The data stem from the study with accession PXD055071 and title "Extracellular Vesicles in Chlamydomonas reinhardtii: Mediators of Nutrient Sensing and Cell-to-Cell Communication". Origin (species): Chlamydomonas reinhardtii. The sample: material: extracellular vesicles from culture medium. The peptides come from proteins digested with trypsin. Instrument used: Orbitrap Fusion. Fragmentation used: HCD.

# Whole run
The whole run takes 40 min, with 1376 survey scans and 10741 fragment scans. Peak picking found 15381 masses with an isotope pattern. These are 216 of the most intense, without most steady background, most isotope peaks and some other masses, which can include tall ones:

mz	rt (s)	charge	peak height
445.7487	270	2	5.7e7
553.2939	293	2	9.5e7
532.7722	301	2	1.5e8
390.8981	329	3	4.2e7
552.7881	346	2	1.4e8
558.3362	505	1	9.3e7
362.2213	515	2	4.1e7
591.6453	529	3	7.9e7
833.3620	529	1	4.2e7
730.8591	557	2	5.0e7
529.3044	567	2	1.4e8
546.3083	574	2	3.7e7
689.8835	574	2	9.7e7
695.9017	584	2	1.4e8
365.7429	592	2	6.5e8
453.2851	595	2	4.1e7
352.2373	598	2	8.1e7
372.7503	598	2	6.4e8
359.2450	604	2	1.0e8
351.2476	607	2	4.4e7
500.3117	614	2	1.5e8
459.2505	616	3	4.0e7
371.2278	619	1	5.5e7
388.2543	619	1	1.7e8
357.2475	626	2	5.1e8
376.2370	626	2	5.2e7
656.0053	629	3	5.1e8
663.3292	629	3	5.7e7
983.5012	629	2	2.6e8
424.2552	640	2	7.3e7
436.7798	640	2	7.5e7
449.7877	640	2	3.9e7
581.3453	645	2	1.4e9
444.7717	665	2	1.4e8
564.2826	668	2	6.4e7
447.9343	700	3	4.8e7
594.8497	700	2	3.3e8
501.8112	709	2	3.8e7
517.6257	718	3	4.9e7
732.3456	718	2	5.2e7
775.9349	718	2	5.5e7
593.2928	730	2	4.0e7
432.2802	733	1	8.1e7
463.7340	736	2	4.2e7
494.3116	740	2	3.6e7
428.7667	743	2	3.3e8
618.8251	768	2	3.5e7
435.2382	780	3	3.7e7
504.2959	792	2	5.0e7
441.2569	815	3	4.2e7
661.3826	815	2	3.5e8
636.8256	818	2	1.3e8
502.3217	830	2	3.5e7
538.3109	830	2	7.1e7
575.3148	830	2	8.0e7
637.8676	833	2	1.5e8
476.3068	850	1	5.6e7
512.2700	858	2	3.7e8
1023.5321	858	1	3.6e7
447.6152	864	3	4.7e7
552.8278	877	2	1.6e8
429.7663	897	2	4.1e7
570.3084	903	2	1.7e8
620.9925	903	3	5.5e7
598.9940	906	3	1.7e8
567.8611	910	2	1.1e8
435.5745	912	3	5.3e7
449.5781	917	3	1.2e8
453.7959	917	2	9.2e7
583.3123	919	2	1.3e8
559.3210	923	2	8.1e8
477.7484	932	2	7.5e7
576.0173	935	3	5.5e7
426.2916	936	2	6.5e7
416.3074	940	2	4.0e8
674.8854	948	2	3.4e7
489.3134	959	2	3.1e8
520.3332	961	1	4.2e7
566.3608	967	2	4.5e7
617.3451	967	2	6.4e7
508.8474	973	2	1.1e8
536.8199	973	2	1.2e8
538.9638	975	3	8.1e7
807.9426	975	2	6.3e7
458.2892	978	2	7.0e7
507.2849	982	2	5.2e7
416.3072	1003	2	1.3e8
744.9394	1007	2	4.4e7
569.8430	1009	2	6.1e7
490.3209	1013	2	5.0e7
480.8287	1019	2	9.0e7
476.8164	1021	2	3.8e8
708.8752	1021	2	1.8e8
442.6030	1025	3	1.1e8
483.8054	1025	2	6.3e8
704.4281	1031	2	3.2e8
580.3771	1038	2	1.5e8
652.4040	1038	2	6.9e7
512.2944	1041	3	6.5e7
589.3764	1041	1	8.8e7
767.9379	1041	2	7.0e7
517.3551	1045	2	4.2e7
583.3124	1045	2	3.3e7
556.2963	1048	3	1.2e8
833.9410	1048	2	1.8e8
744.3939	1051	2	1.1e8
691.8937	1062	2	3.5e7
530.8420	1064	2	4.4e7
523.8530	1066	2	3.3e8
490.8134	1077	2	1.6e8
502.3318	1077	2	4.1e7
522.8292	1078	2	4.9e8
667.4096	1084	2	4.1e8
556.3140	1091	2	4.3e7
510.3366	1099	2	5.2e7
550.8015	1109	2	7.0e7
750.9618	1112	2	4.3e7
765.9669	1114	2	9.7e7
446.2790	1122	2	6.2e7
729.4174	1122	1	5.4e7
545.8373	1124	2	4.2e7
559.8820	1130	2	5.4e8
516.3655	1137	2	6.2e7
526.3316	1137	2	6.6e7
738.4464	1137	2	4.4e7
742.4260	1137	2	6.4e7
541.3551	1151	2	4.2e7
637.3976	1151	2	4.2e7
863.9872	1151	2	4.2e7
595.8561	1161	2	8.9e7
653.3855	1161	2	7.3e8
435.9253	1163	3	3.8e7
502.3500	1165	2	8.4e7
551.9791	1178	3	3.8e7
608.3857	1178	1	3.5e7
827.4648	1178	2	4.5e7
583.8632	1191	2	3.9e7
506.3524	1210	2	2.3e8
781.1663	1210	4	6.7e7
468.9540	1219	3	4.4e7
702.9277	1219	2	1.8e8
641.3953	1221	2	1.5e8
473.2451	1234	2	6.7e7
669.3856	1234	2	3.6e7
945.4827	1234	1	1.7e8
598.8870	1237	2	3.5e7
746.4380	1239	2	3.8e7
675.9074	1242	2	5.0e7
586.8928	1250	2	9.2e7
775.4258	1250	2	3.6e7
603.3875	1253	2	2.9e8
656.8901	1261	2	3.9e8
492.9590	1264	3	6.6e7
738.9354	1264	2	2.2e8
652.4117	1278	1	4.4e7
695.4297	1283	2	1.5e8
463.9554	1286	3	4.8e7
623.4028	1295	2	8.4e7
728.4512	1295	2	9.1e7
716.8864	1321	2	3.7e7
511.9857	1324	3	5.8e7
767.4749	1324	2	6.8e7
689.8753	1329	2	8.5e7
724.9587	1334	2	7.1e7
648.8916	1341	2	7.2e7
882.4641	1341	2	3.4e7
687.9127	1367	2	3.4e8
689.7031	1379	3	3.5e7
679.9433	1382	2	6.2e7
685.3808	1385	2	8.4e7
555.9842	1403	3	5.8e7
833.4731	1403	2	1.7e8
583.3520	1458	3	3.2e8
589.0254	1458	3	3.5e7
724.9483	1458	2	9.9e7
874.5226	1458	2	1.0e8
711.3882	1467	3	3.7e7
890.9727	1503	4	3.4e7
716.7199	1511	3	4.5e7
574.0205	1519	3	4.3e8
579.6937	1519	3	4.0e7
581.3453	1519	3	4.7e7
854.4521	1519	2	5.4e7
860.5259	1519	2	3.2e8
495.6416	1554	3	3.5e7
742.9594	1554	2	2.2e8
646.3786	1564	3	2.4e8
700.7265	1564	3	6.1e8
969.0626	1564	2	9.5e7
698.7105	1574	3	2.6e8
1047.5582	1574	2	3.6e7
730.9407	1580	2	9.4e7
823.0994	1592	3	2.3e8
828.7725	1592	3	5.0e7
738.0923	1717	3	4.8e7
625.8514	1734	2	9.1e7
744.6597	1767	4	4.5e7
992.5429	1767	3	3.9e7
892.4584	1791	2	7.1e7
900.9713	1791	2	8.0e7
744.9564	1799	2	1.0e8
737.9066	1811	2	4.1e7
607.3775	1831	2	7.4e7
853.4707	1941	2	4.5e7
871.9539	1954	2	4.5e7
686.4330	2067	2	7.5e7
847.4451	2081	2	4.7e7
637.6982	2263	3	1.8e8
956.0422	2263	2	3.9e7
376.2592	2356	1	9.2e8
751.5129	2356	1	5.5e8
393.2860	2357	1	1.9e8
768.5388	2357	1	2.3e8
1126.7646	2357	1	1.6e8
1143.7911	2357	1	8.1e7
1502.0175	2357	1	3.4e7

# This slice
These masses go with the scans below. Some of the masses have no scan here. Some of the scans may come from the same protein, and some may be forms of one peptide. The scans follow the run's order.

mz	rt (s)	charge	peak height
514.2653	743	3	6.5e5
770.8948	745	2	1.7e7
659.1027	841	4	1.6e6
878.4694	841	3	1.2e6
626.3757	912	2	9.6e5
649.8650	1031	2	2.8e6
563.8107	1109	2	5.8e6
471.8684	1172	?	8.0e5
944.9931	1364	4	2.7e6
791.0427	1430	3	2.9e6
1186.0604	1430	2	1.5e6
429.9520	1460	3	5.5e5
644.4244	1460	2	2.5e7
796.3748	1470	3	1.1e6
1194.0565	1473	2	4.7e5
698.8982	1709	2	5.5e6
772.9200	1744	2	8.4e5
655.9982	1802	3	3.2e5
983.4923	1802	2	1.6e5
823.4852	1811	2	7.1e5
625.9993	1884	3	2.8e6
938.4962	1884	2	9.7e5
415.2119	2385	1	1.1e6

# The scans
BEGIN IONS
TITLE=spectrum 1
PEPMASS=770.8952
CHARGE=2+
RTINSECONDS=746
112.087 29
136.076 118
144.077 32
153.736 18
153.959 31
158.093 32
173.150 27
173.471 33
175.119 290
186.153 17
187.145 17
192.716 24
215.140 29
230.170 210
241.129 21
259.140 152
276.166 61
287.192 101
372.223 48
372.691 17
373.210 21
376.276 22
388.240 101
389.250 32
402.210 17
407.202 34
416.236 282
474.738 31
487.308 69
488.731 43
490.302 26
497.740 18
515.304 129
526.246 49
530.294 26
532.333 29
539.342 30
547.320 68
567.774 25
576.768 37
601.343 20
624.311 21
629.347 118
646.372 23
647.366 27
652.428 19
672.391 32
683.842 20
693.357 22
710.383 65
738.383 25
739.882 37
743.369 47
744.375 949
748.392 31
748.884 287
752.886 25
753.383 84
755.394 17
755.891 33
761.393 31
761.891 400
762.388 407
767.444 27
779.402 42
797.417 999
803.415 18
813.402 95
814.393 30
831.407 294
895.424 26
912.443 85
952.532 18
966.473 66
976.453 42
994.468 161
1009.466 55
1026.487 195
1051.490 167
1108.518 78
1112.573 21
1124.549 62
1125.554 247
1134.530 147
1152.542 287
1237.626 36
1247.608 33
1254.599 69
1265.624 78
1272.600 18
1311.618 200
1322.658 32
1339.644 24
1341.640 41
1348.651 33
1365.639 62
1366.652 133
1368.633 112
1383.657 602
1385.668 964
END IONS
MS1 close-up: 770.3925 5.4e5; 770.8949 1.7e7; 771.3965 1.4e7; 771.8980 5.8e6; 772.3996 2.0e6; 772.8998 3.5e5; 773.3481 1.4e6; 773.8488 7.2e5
Peptide matches:
#1 (tmt)-GEVNDSYGTITR	secure
Fragment ions:
  112.09 imm. R-NH3
  136.08 imm. Y
  158.09 y1-NH3
  175.12 y1
  187.15 TI-CO internal
  215.14 TI internal
  230.17 intact tag
  259.14 y2-NH3
  276.17 y2
  287.19 b1
  372.22 y3-NH3
  373.21 GTIT internal
  388.24 a2
  389.25 y3
  416.24 b2
  487.31 a3
  490.30 y4
  515.30 b3
  530.29 y5-NH3
  547.32 y5
  629.35 b4
  693.36 y6-NH3
  710.38 y6
  744.38 b5
  761.89 p-H2O^2
  762.39 p-NH3^2
  779.40 y7-H2O
  797.42 y7
  803.42 a6
  813.40 b6-H2O
  831.41 b6
  895.42 y8-NH3
  912.44 y8
  966.47 a7
  976.45 b7-H2O
  994.47 b7
  1009.47 y9-NH3
  1026.49 y9
  1051.49 b8
  1108.52 y10-NH3
  1124.55 a9
  1125.55 y10
  1134.53 b9-H2O
  1152.54 b9
  1237.63 a10
  1247.61 b10-H2O
  1254.60 y11
  1265.62 b10
  1348.65 b11-H2O

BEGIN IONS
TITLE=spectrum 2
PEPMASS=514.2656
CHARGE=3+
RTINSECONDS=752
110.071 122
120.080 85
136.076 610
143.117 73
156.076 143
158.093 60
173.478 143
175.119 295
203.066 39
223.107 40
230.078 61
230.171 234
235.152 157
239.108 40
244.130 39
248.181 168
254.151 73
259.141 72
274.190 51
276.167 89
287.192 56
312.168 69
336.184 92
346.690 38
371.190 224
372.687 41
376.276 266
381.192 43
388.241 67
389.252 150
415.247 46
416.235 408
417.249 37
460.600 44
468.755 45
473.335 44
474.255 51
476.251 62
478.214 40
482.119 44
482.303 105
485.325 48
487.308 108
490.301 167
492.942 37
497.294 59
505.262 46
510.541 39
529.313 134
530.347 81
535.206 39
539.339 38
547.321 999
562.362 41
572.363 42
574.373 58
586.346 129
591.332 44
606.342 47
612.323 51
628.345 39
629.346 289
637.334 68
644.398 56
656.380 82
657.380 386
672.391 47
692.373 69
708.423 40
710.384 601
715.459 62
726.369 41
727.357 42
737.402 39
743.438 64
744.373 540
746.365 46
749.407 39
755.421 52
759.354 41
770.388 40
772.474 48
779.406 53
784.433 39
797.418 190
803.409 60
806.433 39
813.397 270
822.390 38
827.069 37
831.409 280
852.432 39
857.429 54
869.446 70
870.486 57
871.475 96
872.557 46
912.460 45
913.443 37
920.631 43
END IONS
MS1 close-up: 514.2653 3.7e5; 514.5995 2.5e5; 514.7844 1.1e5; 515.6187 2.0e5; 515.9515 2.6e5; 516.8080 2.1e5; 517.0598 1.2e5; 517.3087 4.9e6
Same neutral mass as scan 1, in a different charge state and at about the same time. Shared peaks include scan 1's b6, y1, y2, y3, y4, y5, y6 and y7.
Peptide matches:
#1 (tmt)-GEVNDSYGTITR	secure
Fragment ions:
  136.08 imm. Y
  158.09 y1-NH3
  175.12 y1
  203.07 DS internal
  230.08 ND internal
  230.17 intact tag
  259.14 y2-NH3
  276.17 y2
  287.19 b1
  346.69 y6-H2O^2
  388.24 a2
  389.25 y3
  416.24 b2
  487.31 a3
  490.30 y4
  497.29 b3-H2O
  529.31 y5-H2O
  547.32 y5
  612.32 b4-NH3
  629.35 b4
  692.37 y6-H2O
  710.38 y6
  726.37 b5-H2O
  744.37 b5
  779.41 y7-H2O
  797.42 y7
  803.41 a6
  813.40 b6-H2O
  831.41 b6

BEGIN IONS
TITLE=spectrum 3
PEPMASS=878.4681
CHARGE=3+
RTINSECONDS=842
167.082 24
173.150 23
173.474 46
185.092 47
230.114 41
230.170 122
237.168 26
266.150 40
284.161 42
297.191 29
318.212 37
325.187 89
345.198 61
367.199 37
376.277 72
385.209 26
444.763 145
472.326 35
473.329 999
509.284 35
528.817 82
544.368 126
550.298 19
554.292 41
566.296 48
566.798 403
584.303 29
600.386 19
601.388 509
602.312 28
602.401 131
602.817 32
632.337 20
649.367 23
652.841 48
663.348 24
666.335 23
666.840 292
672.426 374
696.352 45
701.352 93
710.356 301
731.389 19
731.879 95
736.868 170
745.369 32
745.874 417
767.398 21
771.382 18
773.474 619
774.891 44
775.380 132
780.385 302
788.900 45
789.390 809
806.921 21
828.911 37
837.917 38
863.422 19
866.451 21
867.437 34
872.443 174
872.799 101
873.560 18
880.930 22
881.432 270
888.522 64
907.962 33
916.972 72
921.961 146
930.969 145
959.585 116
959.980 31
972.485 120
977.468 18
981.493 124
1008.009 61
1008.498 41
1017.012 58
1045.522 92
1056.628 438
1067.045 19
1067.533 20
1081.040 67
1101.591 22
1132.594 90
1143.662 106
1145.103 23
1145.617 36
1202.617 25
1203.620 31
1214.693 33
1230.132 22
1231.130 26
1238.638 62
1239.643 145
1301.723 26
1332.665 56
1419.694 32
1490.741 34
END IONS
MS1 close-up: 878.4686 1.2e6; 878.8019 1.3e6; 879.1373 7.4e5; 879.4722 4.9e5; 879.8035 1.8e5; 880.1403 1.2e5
Peptide matches:
#1 (tmt)-DAK(tmt)DEDAESASPSVTAGAPK(tmt)	secure
Fragment ions:
  167.08 SP-H2O internal
  185.09 SP internal
  230.11 TAG internal
  230.17 intact tag
  237.17 y2^2
  266.15 PSV-H2O internal
  284.16 PSV internal
  345.20 b1
  376.28 y1
  385.21 PSVT internal
  444.76 b4^2
  473.33 y2
  509.28 b5^2
  528.82 y9^2
  544.37 y3
  566.80 b6^2
  601.39 y4
  602.31 b7^2
  602.82 b7^2 13C
  666.84 b8^2
  672.43 y5
  701.35 b9-H2O^2
  710.36 b9^2
  736.87 b10-H2O^2
  745.87 b10^2
  773.47 y6
  780.39 b11-H2O^2
  789.39 b11^2
  828.91 b12-H2O^2
  837.92 b12^2
  872.80 p-NH3^3
  881.43 b13^2
  888.52 b4
  921.96 b14-H2O^2
  930.97 b14^2
  972.49 b15-H2O^2
  981.49 b15^2
  1008.01 b16-H2O^2
  1008.50 b16-NH3^2
  1017.01 b16^2
  1045.52 b17^2
  1056.63 y9
  1081.04 b18^2
  1132.59 b6
  1143.66 y10
  1145.10 y19^2
  1203.62 b7
  1214.69 y11
  1301.72 y12
  1332.67 b8
  1419.69 b9
  1490.74 b10

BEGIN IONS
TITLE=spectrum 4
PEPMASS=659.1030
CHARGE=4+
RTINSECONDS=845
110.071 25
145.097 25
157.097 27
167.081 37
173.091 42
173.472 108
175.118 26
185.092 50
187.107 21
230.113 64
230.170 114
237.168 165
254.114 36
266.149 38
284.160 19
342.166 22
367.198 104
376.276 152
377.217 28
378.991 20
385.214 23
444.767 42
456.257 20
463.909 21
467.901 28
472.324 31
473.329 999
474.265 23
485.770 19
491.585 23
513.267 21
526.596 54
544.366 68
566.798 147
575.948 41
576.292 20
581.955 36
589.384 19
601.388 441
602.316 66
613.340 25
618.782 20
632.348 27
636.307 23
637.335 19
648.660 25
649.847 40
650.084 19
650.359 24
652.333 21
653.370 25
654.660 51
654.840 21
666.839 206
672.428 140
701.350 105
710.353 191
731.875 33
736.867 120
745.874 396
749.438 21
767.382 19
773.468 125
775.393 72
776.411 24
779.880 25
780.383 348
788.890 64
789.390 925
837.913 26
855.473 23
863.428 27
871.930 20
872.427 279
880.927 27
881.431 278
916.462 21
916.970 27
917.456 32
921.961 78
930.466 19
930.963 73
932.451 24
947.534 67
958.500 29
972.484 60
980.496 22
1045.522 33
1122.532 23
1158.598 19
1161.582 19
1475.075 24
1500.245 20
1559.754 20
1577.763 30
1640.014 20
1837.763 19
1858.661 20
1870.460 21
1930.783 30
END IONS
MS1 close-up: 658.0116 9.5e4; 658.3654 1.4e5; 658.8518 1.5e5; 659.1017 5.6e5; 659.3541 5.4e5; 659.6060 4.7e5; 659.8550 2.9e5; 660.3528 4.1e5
Same neutral mass as scan 3, at another charge and at about the same time. The peaks in common include scan 3's b17^2, y1, y2, y2^2, y3, y4, y5 and y6.
Peptide matches:
#1 (tmt)-DAK(tmt)DEDAESASPSVTAGAPK(tmt)	secure
Fragment ions:
  145.10 TA-CO internal
  157.10 SP-CO internal
  167.08 SP-H2O internal
  173.09 TA internal
  185.09 SP internal
  187.11 SV internal
  230.11 TAG internal
  230.17 intact tag
  237.17 y2^2
  266.15 PSV-H2O internal
  284.16 PSV internal
  376.28 y1
  444.77 b4^2
  473.33 y2
  513.27 PSVTAG internal
  544.37 y3
  566.80 b6^2
  601.39 y4
  602.32 b7^2
  654.84 p-NH3^4
  666.84 b8^2
  672.43 y5
  701.35 b9-H2O^2
  710.35 b9^2
  736.87 b10-H2O^2
  745.87 b10^2
  773.47 y6
  780.38 b11-H2O^2
  789.39 b11^2
  837.91 b12^2
  872.43 b13-H2O^2
  881.43 b13^2
  921.96 b14-H2O^2
  930.96 b14^2
  972.48 b15-H2O^2
  1045.52 b17^2
  1559.75 b11-H2O
  1577.76 b11

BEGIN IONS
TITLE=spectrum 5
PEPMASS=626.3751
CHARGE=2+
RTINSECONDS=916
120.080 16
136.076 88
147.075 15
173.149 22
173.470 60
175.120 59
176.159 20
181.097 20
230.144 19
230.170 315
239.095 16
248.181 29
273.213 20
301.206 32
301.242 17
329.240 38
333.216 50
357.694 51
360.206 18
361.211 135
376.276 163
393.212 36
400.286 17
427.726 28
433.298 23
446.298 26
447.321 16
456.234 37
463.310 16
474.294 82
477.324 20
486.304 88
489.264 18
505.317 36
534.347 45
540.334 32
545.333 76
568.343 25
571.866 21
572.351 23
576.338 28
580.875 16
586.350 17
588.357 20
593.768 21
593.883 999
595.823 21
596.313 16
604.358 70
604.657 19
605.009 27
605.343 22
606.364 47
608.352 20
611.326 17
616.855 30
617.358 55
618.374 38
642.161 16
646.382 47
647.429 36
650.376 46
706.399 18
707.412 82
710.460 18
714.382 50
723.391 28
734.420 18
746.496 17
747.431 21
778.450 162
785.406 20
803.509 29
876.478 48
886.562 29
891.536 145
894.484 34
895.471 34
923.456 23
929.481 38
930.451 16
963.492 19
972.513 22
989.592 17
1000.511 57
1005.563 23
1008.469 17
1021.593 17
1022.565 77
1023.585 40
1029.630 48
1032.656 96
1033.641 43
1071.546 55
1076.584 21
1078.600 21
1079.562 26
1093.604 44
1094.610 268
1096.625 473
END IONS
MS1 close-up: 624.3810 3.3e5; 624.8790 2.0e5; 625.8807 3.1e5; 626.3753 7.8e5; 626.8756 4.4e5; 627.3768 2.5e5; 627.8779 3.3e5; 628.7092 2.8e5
Peptide matches:
#1 (tmt)-MIATTEK(tmt)	secure
Fragment ions:
  230.17 intact tag
  333.22 a1
  361.21 b1
  376.28 y1
  446.30 a2
  474.29 b2
  505.32 y2
  545.33 b3
  588.36 y3-H2O
  606.36 y3
  617.36 p-H2O^2
  646.38 b4
  707.41 y4
  747.43 b5
  778.45 y5
  876.48 b6
  891.54 y6

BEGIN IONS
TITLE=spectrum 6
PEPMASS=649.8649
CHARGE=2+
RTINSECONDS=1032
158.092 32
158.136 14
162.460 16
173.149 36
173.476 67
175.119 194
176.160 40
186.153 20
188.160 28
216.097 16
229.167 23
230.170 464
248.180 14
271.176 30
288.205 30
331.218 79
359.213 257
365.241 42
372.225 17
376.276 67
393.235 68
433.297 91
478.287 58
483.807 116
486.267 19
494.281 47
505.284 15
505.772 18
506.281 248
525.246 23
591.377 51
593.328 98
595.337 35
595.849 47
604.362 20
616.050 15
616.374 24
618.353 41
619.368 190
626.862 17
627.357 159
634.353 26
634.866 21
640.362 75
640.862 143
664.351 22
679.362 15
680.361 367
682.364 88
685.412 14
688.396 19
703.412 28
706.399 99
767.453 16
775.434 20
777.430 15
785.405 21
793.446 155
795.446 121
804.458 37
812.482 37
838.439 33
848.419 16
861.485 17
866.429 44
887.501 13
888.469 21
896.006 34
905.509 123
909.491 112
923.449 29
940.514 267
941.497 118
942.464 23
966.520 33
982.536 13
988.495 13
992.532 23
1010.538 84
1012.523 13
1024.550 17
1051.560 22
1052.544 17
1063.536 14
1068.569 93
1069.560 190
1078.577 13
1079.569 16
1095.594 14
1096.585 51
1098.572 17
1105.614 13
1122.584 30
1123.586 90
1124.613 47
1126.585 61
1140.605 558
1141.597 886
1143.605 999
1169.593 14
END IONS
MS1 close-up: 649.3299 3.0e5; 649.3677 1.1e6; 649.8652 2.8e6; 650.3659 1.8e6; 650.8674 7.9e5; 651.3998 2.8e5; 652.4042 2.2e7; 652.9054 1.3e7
Peptide matches:
#1 (tmt)-EFISC(cam)GK(tmt)	secure
Fragment ions:
  230.17 intact tag
  331.22 a1
  359.21 b1
  376.28 y1
  433.30 y2
  478.29 a2
  506.28 b2
  593.33 y3
  619.37 b3
  640.86 p-H2O^2
  680.36 y4
  706.40 b4
  775.43 y5-H2O
  793.45 y5
  838.44 a5
  848.42 b5-H2O
  866.43 b5
  923.45 b6
  940.51 y6

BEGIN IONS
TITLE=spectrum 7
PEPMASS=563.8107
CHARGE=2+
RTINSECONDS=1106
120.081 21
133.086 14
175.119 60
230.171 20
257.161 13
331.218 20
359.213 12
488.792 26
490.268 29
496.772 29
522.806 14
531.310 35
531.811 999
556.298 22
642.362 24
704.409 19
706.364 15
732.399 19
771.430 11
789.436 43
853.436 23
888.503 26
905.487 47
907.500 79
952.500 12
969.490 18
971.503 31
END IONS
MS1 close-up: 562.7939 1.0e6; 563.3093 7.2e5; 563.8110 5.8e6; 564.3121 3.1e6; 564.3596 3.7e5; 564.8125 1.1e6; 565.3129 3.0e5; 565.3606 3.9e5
Peptide matches:
#1 (tmt)-EM(ox)LSFVR	probable
Fragment ions:
  120.08 imm. F
  175.12 y1
  230.17 intact tag
  257.16 y2-NH3
  331.22 a1
  359.21 b1
  531.81 p-CH4SO^2
  642.36 b4-CH4SO
  704.41 y6-CH4SO
  706.36 b4
  789.44 b5-CH4SO
  853.44 b5
  888.50 b6-CH4SO
  952.50 b6

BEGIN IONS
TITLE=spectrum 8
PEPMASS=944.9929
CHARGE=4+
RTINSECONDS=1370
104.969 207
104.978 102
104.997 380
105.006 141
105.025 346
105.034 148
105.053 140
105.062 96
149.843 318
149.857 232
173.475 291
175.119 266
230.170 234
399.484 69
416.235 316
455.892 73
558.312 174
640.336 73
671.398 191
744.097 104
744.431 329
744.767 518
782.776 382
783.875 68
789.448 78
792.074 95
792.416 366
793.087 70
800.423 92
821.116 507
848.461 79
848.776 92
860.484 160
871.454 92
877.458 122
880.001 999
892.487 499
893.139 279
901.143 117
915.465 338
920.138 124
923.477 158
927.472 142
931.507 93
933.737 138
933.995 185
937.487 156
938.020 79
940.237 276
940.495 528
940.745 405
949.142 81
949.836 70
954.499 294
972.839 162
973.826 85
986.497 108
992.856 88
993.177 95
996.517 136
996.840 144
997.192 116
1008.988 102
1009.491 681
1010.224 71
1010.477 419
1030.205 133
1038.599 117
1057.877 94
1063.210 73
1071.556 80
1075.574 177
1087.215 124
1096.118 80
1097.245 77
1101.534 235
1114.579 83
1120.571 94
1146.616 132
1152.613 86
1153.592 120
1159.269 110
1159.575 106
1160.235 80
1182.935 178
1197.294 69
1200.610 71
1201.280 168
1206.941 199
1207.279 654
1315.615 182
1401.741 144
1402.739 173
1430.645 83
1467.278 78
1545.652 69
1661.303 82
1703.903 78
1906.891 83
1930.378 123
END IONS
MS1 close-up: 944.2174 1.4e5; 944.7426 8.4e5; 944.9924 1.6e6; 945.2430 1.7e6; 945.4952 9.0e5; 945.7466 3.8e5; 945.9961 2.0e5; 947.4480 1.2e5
Peptide matches:
#1 (tmt)-ADAALEDADVDDDK(tmt)DK(tmt)PASAGSAATVATLER isolated at M+1	secure
Fragment ions:
  175.12 y1
  230.17 intact tag
  416.24 b2
  558.31 b4
  671.40 b5
  744.43 y18^3
  744.77 y18^3 13C
  782.78 y19^3
  789.45 y7
  792.42 b16^3
  800.42 b6
  821.12 y20^3
  860.48 y8
  877.46 b19^3
  880.00 y16^2
  892.49 y22^3
  901.14 b20^3
  915.47 b7
  920.14 b21^3
  931.51 y9
  940.24 p-H2O^4
  940.50 p-NH3^4
  940.75 p-NH3^4 13C
  949.14 b22^3
  954.50 y24^3
  972.84 b23^3
  986.50 b8
  992.86 y25^3
  996.52 b24^3
  1009.49 b15^2
  1030.21 b25^3
  1063.21 b26^3
  1075.57 y11
  1097.25 y28^3
  1101.53 b9
  1120.57 b28^3
  1146.62 y12
  1159.27 y30^3
  1200.61 b10
  1201.28 b30^3
  1315.62 b11
  1401.74 y15
  1402.74 y15 13C
  1430.65 b12
  1545.65 b13

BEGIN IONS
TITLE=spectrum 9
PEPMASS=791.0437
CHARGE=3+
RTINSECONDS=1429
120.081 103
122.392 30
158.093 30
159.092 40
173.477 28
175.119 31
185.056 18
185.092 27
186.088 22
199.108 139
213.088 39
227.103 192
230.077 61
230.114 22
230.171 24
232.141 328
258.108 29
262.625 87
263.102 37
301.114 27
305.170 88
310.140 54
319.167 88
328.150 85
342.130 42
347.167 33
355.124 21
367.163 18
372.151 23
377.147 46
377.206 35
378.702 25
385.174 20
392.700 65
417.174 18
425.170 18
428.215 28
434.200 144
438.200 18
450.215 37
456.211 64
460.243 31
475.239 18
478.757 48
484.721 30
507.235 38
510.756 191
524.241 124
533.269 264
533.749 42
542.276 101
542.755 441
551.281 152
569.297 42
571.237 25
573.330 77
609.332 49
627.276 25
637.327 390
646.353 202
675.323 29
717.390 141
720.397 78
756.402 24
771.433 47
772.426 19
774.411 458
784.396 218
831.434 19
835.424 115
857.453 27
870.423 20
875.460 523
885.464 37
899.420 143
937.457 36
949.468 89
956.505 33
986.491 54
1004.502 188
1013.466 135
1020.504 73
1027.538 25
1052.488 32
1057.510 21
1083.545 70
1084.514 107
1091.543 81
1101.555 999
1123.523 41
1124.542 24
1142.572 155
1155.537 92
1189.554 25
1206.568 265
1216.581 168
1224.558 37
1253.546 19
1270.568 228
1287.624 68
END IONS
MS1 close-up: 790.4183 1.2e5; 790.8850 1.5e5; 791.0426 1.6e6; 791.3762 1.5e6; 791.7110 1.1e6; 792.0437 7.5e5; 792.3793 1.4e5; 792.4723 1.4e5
Peptide matches:
#1 (tmt)-M(ox)M(ox)LFDNAADPETGAIVSDGR	secure
Fragment ions:
  120.08 imm. F
  158.09 y1-NH3
  175.12 y1
  185.09 DP-CO internal
  186.09 NA internal
  199.11 PE-CO internal
  213.09 DP internal
  227.10 PE internal
  230.08 DN internal
  230.11 TGA internal
  230.17 intact tag
  232.14 y2
  258.11 AAD internal
  263.10 FD internal
  301.11 DNA internal
  310.14 PET-H2O internal
  328.15 PET internal
  342.13 DPE internal
  347.17 y3
  372.15 DNAA internal
  377.15 FDN internal
  377.21 b1
  378.70 y8-H2O^2
  385.17 PETG internal
  417.17 y4-NH3
  434.20 y4
  456.21 PETGA internal
  460.24 b2-CH4SO
  524.24 b2
  533.27 y5
  542.28 y11-H2O^2
  551.28 y11^2
  569.30 PETGAI internal
  573.33 b3-CH4SO
  609.33 a3
  637.33 b3
  646.35 y6
  717.39 y7
  720.40 b4-CH4SO
  756.40 y8-H2O
  774.41 y8
  784.40 b4
  835.42 b5-CH4SO
  857.45 y9-H2O
  875.46 y9
  899.42 b5
  949.47 b6-CH4SO
  986.49 y10-H2O
  1004.50 y10
  1013.47 b6
  1020.50 b7-CH4SO
  1083.55 y11-H2O
  1091.54 b8-CH4SO
  1101.56 y11
  1155.54 b8
  1206.57 b9-CH4SO
  1216.58 y12
  1253.55 b9-NH3
  1270.57 b9
  1287.62 y13

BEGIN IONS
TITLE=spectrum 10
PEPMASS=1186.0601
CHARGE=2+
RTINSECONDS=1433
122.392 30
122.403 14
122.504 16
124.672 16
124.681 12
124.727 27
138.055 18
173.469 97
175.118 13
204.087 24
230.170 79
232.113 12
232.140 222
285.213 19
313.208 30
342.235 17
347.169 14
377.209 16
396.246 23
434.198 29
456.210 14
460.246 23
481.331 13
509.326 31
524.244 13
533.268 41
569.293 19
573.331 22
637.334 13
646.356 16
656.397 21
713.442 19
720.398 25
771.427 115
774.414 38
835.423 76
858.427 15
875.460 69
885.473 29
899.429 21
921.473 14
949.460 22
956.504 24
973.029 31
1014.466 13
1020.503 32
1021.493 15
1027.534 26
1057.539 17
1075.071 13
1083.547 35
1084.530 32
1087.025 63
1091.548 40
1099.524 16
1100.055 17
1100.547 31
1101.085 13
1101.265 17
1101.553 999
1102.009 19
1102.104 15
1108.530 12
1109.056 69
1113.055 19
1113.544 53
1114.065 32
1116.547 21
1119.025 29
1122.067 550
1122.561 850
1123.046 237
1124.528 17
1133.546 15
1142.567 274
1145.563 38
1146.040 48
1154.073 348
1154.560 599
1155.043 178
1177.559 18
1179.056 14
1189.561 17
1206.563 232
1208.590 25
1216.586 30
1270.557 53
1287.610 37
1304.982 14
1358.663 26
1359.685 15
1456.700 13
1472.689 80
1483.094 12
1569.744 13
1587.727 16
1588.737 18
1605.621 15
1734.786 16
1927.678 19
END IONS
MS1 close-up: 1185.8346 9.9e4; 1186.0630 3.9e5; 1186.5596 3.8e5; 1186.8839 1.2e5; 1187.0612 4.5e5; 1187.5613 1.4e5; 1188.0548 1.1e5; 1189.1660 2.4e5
Same neutral mass as scan 9, in a different charge state and at about the same time. Recurring here: scan 9's y4, y5, y6, y8, y9, y11, y12 and y13.
Peptide matches:
#1 (tmt)-M(ox)M(ox)LFDNAADPETGAIVSDGR	secure
Fragment ions:
  175.12 y1
  230.17 intact tag
  232.14 y2
  347.17 y3
  377.21 b1
  434.20 y4
  456.21 PETGA internal
  460.25 b2-CH4SO
  524.24 b2
  533.27 y5
  569.29 PETGAI internal
  573.33 b3-CH4SO
  637.33 b3
  646.36 y6
  720.40 b4-CH4SO
  774.41 y8
  835.42 b5-CH4SO
  858.43 y9-NH3
  875.46 y9
  899.43 b5
  1020.50 b7-CH4SO
  1083.55 y11-H2O
  1084.53 y11-NH3
  1091.55 b8-CH4SO
  1101.55 y11
  1177.56 p-NH3^2
  1206.56 b9-CH4SO
  1216.59 y12
  1270.56 b9
  1287.61 y13
  1358.66 y14
  1472.69 y15
  1569.74 y16-H2O
  1587.73 y16
  1588.74 y16 13C
  1734.79 y17

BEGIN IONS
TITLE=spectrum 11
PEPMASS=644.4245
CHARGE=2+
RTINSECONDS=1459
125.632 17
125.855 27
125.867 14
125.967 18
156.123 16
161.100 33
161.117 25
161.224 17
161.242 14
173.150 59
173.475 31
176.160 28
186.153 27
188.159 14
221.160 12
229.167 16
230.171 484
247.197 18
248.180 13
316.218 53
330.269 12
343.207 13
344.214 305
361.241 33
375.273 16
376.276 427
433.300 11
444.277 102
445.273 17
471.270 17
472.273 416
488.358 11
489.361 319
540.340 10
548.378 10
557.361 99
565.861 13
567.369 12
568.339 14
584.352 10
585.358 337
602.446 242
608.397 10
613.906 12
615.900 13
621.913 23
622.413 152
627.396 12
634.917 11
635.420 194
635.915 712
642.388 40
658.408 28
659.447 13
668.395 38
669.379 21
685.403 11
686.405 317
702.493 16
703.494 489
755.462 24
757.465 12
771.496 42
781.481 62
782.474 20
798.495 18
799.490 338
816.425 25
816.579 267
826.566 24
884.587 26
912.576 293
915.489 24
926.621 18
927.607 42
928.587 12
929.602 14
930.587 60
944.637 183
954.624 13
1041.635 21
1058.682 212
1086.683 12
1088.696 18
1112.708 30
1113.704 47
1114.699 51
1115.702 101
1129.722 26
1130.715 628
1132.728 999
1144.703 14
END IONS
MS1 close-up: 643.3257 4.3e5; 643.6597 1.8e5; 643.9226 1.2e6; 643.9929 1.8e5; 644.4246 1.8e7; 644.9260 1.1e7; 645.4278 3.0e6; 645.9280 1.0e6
Peptide matches:
#1 (tmt)-NQLTLLK(tmt)	secure
Fragment ions:
  230.17 intact tag
  316.22 a1
  344.21 b1
  376.28 y1
  444.28 a2
  472.27 b2
  489.36 y2
  557.36 a3
  585.36 b3
  602.45 y3
  635.42 p-H2O^2
  635.92 p-NH3^2
  658.41 a4
  668.40 b4-H2O
  669.38 b4-NH3
  686.41 b4
  703.49 y4
  771.50 a5
  781.48 b5-H2O
  799.49 b5
  816.58 y5
  912.58 b6
  926.62 y6-H2O
  927.61 y6-NH3
  944.64 y6

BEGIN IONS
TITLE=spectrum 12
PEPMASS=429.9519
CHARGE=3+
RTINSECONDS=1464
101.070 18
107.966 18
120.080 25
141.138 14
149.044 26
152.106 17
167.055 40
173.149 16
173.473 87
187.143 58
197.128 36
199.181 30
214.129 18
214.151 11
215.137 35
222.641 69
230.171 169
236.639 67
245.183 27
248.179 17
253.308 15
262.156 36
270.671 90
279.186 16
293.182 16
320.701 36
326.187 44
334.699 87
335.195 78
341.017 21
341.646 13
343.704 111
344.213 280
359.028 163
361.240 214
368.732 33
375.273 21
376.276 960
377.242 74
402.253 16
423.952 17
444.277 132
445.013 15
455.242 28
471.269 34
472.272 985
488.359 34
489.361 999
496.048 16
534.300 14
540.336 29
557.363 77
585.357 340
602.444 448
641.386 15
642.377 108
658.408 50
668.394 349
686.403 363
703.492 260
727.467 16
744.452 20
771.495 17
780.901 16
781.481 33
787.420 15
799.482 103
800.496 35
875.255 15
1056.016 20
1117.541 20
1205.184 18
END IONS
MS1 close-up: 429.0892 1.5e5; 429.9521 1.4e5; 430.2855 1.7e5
Same neutral mass as scan 11, in a different charge state and at about the same time. Shared peaks include scan 11's b2, b3, b4, b5, y1, y2, y3 and y4.
Peptide matches:
#1 (tmt)-NQLTLLK(tmt)	probable
Fragment ions:
  101.07 imm. Q
  187.14 LT-CO internal
  197.13 LT-H2O internal
  215.14 LT internal
  230.17 intact tag
  245.18 y2^2
  344.21 b1
  376.28 y1
  423.95 p-H2O^3
  444.28 a2
  455.24 b2-NH3
  472.27 b2
  489.36 y2
  557.36 a3
  585.36 b3
  602.44 y3
  658.41 a4
  668.39 b4-H2O
  686.40 b4
  703.49 y4
  771.50 a5
  781.48 b5-H2O
  799.48 b5

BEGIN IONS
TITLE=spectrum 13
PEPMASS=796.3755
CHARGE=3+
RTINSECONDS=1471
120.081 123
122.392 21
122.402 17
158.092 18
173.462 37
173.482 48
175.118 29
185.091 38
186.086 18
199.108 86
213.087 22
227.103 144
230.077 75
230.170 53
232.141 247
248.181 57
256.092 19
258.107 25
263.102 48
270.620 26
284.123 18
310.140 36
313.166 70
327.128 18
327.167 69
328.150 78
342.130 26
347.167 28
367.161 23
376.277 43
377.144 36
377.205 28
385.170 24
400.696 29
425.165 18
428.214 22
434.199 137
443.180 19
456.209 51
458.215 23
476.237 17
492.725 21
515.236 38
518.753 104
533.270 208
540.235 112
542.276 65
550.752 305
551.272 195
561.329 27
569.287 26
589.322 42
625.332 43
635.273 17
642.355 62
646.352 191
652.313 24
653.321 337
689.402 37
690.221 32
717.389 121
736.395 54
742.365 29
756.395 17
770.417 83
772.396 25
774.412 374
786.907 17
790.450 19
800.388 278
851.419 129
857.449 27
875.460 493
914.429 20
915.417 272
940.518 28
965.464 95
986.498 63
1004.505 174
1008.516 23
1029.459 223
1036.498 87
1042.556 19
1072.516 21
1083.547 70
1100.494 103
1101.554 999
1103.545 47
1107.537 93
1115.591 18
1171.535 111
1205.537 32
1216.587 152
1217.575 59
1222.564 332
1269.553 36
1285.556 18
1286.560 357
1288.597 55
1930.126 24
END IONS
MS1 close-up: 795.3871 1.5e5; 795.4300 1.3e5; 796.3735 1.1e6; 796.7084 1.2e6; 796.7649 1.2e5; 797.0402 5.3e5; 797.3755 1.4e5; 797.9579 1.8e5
Against scan 9, this peptide measures about 16.00 Da heavier. Recurring here: scan 9's y5, y6, y7, y8, y9, y10, y11 and y12. Shifted by that mass: that scan's b2 to 540.24, b3 to 653.32, b4 to 800.39, b5 to 915.42, b6 to 1029.46.
Peptide matches:
#1 (tmt)-M(ox)M(diox)LFDNAADPETGAIVSDGR	probable
Fragment ions:
  120.08 imm. F
  158.09 y1-NH3
  175.12 y1
  185.09 DP-CO internal
  186.09 NA internal
  199.11 PE-CO internal
  213.09 DP internal
  227.10 PE internal
  230.08 DN internal
  230.17 intact tag
  232.14 y2
  258.11 AAD internal
  263.10 FD internal
  284.12 ADP internal
  310.14 PET-H2O internal
  328.15 PET internal
  342.13 DPE internal
  347.17 y3
  377.14 FDN internal
  377.21 b1
  385.17 PETG internal
  434.20 y4
  443.18 DPET internal
  456.21 PETGA internal
  476.24 b2-CH4SO
  533.27 y5
  540.24 b2
  542.28 y11-H2O^2
  589.32 b3-CH4SO
  625.33 a3
  646.35 y6
  653.32 b3
  717.39 y7
  736.40 b4-CH4SO
  756.40 y8-H2O
  772.40 a4
  774.41 y8
  800.39 b4
  851.42 b5-CH4SO
  857.45 y9-H2O
  875.46 y9
  915.42 b5
  965.46 b6-CH4SO
  986.50 y10-H2O
  1004.51 y10
  1029.46 b6
  1036.50 b7-CH4SO
  1083.55 y11-H2O
  1100.49 b7
  1101.55 y11
  1107.54 b8-CH4SO
  1171.54 b8
  1216.59 y12
  1222.56 b9-CH4SO
  1286.56 b9

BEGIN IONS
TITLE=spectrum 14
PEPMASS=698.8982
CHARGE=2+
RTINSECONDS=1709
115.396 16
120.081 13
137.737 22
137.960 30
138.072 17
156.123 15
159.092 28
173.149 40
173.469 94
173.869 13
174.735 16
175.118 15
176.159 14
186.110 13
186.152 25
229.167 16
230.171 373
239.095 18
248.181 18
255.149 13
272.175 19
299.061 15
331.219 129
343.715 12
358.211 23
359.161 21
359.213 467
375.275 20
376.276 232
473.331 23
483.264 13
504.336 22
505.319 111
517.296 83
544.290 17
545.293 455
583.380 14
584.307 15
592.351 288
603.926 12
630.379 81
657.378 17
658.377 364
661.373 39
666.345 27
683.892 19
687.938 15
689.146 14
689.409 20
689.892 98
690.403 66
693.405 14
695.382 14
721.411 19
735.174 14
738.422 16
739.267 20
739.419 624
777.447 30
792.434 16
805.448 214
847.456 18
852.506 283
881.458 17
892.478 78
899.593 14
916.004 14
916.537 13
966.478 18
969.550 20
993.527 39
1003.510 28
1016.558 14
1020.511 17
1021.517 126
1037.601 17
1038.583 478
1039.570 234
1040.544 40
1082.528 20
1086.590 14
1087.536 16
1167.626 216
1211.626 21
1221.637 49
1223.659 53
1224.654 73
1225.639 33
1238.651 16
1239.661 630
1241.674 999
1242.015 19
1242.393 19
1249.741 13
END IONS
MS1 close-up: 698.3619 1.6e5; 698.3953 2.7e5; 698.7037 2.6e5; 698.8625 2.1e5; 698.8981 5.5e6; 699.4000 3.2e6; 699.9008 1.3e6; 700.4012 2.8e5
Peptide matches:
#1 (tmt)-EWIFSEK(tmt)	secure
Fragment ions:
  120.08 imm. F
  159.09 imm. W
  230.17 intact tag
  331.22 a1
  359.21 b1
  376.28 y1
  505.32 y2
  517.30 a2
  545.29 b2
  592.35 y3
  630.38 a3
  658.38 b3
  689.89 p-H2O^2
  721.41 y4-H2O
  739.42 y4
  777.45 a4
  805.45 b4
  852.51 y5
  892.48 b5
  993.53 a6
  1003.51 b6-H2O
  1021.52 b6
  1038.58 y6

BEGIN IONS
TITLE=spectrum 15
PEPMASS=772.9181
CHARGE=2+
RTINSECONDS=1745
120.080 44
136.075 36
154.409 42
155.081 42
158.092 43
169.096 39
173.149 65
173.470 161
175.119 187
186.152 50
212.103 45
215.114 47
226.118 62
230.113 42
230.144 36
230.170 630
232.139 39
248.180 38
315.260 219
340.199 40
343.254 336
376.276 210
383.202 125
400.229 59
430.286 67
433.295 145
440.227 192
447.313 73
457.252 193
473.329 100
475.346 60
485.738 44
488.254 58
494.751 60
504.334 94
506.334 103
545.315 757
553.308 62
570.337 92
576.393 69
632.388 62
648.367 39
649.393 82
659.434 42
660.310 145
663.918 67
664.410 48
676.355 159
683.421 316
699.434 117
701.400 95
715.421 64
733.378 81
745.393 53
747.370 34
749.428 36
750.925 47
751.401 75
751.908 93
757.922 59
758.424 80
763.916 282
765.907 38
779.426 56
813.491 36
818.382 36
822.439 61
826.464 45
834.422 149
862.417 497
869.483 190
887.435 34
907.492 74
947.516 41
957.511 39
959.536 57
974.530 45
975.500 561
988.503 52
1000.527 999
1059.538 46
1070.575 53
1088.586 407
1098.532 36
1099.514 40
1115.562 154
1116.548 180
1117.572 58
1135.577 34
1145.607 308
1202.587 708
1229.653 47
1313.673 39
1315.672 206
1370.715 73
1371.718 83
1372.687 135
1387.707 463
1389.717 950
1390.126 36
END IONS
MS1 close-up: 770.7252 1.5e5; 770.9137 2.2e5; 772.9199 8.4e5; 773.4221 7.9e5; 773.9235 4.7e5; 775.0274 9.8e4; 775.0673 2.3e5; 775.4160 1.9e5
Peptide matches:
#1 (tmt)-LSDMGELLGPAGR	secure
Fragment ions:
  155.08 GP internal
  158.09 y1-NH3
  169.10 PA internal
  175.12 y1
  215.11 y2-NH3
  226.12 GPA internal
  230.17 intact tag
  232.14 y2
  315.26 a1
  343.25 b1
  383.20 y4-NH3
  400.23 y4
  430.29 b2
  440.23 y5-NH3
  457.25 y5
  545.32 b3
  553.31 y6-NH3
  570.34 y6
  676.36 b4
  683.42 y7
  733.38 b5
  763.92 p-H2O^2
  834.42 a6
  862.42 b6
  869.48 y9
  975.50 b7
  1000.53 y10
  1070.58 b8-H2O
  1088.59 b8
  1098.53 y11-NH3
  1115.56 y11
  1145.61 b9
  1202.59 y12
  1370.72 b12
  1371.72 b12 13C

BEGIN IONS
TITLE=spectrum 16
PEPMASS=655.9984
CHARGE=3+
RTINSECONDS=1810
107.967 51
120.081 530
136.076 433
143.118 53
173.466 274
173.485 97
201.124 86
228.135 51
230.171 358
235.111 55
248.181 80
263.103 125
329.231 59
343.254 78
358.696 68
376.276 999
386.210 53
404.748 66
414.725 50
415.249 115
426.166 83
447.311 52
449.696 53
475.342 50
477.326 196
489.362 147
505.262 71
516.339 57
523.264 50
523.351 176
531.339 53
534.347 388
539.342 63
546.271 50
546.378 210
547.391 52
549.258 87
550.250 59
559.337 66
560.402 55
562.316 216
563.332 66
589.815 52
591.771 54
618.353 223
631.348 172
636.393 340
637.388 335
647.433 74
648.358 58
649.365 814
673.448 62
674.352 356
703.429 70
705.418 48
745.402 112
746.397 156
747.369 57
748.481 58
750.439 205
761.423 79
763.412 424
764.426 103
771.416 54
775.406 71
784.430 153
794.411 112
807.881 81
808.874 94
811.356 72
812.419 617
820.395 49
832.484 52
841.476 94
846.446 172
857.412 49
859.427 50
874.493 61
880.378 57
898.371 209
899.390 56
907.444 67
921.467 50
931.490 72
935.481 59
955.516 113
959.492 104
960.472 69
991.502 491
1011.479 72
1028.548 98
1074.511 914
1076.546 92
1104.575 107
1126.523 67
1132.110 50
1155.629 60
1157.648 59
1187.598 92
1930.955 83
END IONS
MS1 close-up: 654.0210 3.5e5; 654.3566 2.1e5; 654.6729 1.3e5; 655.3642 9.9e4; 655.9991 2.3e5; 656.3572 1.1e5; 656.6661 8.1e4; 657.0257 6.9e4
Peptide matches:
#1 (tmt)-DM(ox)GFDSINGFNFK(tmt)	probable
Fragment ions:
  120.08 imm. F
  230.17 intact tag
  376.28 y1
  523.35 y2
  549.26 b3
  637.39 y3
  811.36 b5
  841.48 y5
  880.38 b6-H2O
  898.37 b6
  955.52 y6
  1011.48 b7
  1155.63 y8

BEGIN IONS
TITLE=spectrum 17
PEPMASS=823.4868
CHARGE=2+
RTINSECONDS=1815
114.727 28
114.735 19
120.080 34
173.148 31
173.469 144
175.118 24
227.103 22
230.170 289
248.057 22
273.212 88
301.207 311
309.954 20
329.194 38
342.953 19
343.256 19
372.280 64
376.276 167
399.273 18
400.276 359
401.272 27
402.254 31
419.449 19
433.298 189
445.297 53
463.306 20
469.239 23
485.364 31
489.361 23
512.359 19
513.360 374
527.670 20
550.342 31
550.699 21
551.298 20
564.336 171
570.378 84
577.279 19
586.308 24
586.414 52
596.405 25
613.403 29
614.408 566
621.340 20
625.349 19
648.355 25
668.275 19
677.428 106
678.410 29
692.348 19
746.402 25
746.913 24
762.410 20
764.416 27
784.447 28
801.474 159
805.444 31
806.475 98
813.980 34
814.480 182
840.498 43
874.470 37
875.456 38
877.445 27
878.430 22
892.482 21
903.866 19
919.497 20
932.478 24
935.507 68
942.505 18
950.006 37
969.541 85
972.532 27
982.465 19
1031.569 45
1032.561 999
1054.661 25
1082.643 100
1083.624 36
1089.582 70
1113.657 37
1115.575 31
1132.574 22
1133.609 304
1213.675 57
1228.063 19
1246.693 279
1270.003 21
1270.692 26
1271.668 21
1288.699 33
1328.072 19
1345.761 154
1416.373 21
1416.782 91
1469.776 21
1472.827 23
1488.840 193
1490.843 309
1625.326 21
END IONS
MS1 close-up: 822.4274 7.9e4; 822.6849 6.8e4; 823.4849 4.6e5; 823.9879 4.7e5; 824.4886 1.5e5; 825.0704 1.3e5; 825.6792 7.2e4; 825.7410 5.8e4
Peptide matches:
#1 (tmt)-AVLTPEEIMGK(tmt)	secure
Fragment ions:
  227.10 PE internal
  230.17 intact tag
  273.21 a1
  301.21 b1
  372.28 a2
  376.28 y1
  400.28 b2
  433.30 y2
  485.36 a3
  513.36 b3
  564.34 y3
  586.41 a4
  614.41 b4
  677.43 y4
  814.48 p-H2O^2
  840.50 b6
  935.51 y6
  969.54 b7
  1032.56 y7
  1133.61 y8
  1213.68 b9
  1246.69 y9
  1270.69 b10
  1345.76 y10

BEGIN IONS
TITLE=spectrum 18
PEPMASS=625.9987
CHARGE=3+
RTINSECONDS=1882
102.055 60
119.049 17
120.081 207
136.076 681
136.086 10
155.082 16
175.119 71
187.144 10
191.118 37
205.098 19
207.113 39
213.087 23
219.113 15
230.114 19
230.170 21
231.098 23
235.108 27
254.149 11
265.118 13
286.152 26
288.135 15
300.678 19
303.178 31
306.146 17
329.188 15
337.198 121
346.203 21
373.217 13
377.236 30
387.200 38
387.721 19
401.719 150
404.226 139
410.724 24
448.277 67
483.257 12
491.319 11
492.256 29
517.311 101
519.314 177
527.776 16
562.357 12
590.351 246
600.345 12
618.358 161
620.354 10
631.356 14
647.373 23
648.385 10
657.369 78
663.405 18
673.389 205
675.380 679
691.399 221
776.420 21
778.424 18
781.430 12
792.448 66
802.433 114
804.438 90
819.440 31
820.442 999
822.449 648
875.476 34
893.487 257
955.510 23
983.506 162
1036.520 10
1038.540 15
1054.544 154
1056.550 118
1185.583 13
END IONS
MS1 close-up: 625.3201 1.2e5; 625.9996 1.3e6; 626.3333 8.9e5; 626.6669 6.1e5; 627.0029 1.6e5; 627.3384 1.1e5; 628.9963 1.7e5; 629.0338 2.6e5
Peptide matches:
#1 (tmt)-FAAATEYAFGTITQR	secure
Fragment ions:
  102.06 imm. E
  120.08 imm. F
  136.08 imm. Y
  175.12 y1
  191.12 AF-CO internal
  205.10 FG internal
  207.11 YA-CO internal
  213.09 TE-H2O internal
  219.11 AF internal
  230.11 TQ internal
  230.17 intact tag
  231.10 TE internal
  235.11 YA internal
  286.15 y2-NH3
  288.14 FGT-H2O internal
  300.68 y5-H2O^2
  303.18 y2
  306.15 FGT internal
  329.19 y6-H2O^2
  377.24 b1
  387.20 y3-NH3
  404.23 y3
  448.28 b2
  491.32 a3
  517.31 y4
  519.31 b3
  562.36 a4
  590.35 b4
  600.35 y5-H2O
  618.36 y5
  657.37 y6-H2O
  663.41 a5
  673.39 b5-H2O
  675.38 y6
  691.40 b5
  792.45 a6
  802.43 b6-H2O
  804.44 y7-H2O
  820.44 b6
  822.45 y7
  875.48 y8-H2O
  893.49 y8
  955.51 a7
  983.51 b7
  1038.54 y9-H2O
  1054.54 b8
  1056.55 y9
  1185.58 y10

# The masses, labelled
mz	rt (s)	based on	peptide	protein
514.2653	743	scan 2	(tmt)-GEVNDSYGTITR	1,3-beta-glucan synthase (A0A2K3CZX6)
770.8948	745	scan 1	(tmt)-GEVNDSYGTITR	1,3-beta-glucan synthase (A0A2K3CZX6)
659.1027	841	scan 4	(tmt)-DAK(tmt)DEDAESASPSVTAGAPK(tmt)	1,3-beta-glucan synthase (A0A2K3CZX6)
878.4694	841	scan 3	(tmt)-DAK(tmt)DEDAESASPSVTAGAPK(tmt)	1,3-beta-glucan synthase (A0A2K3CZX6)
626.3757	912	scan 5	(tmt)-MIATTEK(tmt)	1,3-beta-glucan synthase (A0A2K3CZX6)
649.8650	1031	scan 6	(tmt)-EFISC(cam)GK(tmt)	1,3-beta-glucan synthase (A0A2K3CZX6)
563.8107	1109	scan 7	(tmt)-EM(ox)LSFVR	1,3-beta-glucan synthase (A0A2K3CZX6)
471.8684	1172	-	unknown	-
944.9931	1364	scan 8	(tmt)-ADAALEDADVDDDK(tmt)DK(tmt)PASAGSAATVATLER isolated at M+1	1,3-beta-glucan synthase (A0A2K3CZX6)
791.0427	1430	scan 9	(tmt)-M(ox)M(ox)LFDNAADPETGAIVSDGR	1,3-beta-glucan synthase (A0A2K3CZX6)
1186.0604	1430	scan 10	(tmt)-M(ox)M(ox)LFDNAADPETGAIVSDGR	1,3-beta-glucan synthase (A0A2K3CZX6)
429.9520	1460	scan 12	(tmt)-NQLTLLK(tmt)	1,3-beta-glucan synthase (A0A2K3CZX6)
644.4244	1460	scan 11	(tmt)-NQLTLLK(tmt)	1,3-beta-glucan synthase (A0A2K3CZX6)
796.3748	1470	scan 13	(tmt)-M(ox)M(diox)LFDNAADPETGAIVSDGR	1,3-beta-glucan synthase (A0A2K3CZX6)
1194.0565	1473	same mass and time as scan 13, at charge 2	(tmt)-M(ox)M(diox)LFDNAADPETGAIVSDGR	1,3-beta-glucan synthase (A0A2K3CZX6)
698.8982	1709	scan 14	(tmt)-EWIFSEK(tmt)	1,3-beta-glucan synthase (A0A2K3CZX6)
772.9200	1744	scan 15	(tmt)-LSDMGELLGPAGR	1,3-beta-glucan synthase (A0A2K3CZX6)
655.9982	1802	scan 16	(tmt)-DM(ox)GFDSINGFNFK(tmt)	1,3-beta-glucan synthase (A0A2K3CZX6)
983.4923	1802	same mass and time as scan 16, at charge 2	(tmt)-DM(ox)GFDSINGFNFK(tmt)	1,3-beta-glucan synthase (A0A2K3CZX6)
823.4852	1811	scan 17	(tmt)-AVLTPEEIMGK(tmt)	1,3-beta-glucan synthase (A0A2K3CZX6)
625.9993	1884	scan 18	(tmt)-FAAATEYAFGTITQR	1,3-beta-glucan synthase (A0A2K3CZX6)
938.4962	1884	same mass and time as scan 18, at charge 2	(tmt)-FAAATEYAFGTITQR	1,3-beta-glucan synthase (A0A2K3CZX6)
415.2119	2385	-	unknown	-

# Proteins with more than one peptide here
- Scans 1, 2, 3, 4, 5, 6, 7, 8, 9, 10, 11, 12, 13, 14, 15, 16, 17 and 18: 13 peptides of 1,3-beta-glucan synthase (CHLRE_13g574900v5, A0A2K3CZX6). These scans cover residues 566-577, 963-989, 994-1004, 1125-1131, 1317-1347, 1502-1514, 2029-2048, 2367-2373, 2962-2968, 2975-2989, 3048-3054 and 3057-3069 of its 3592 residues.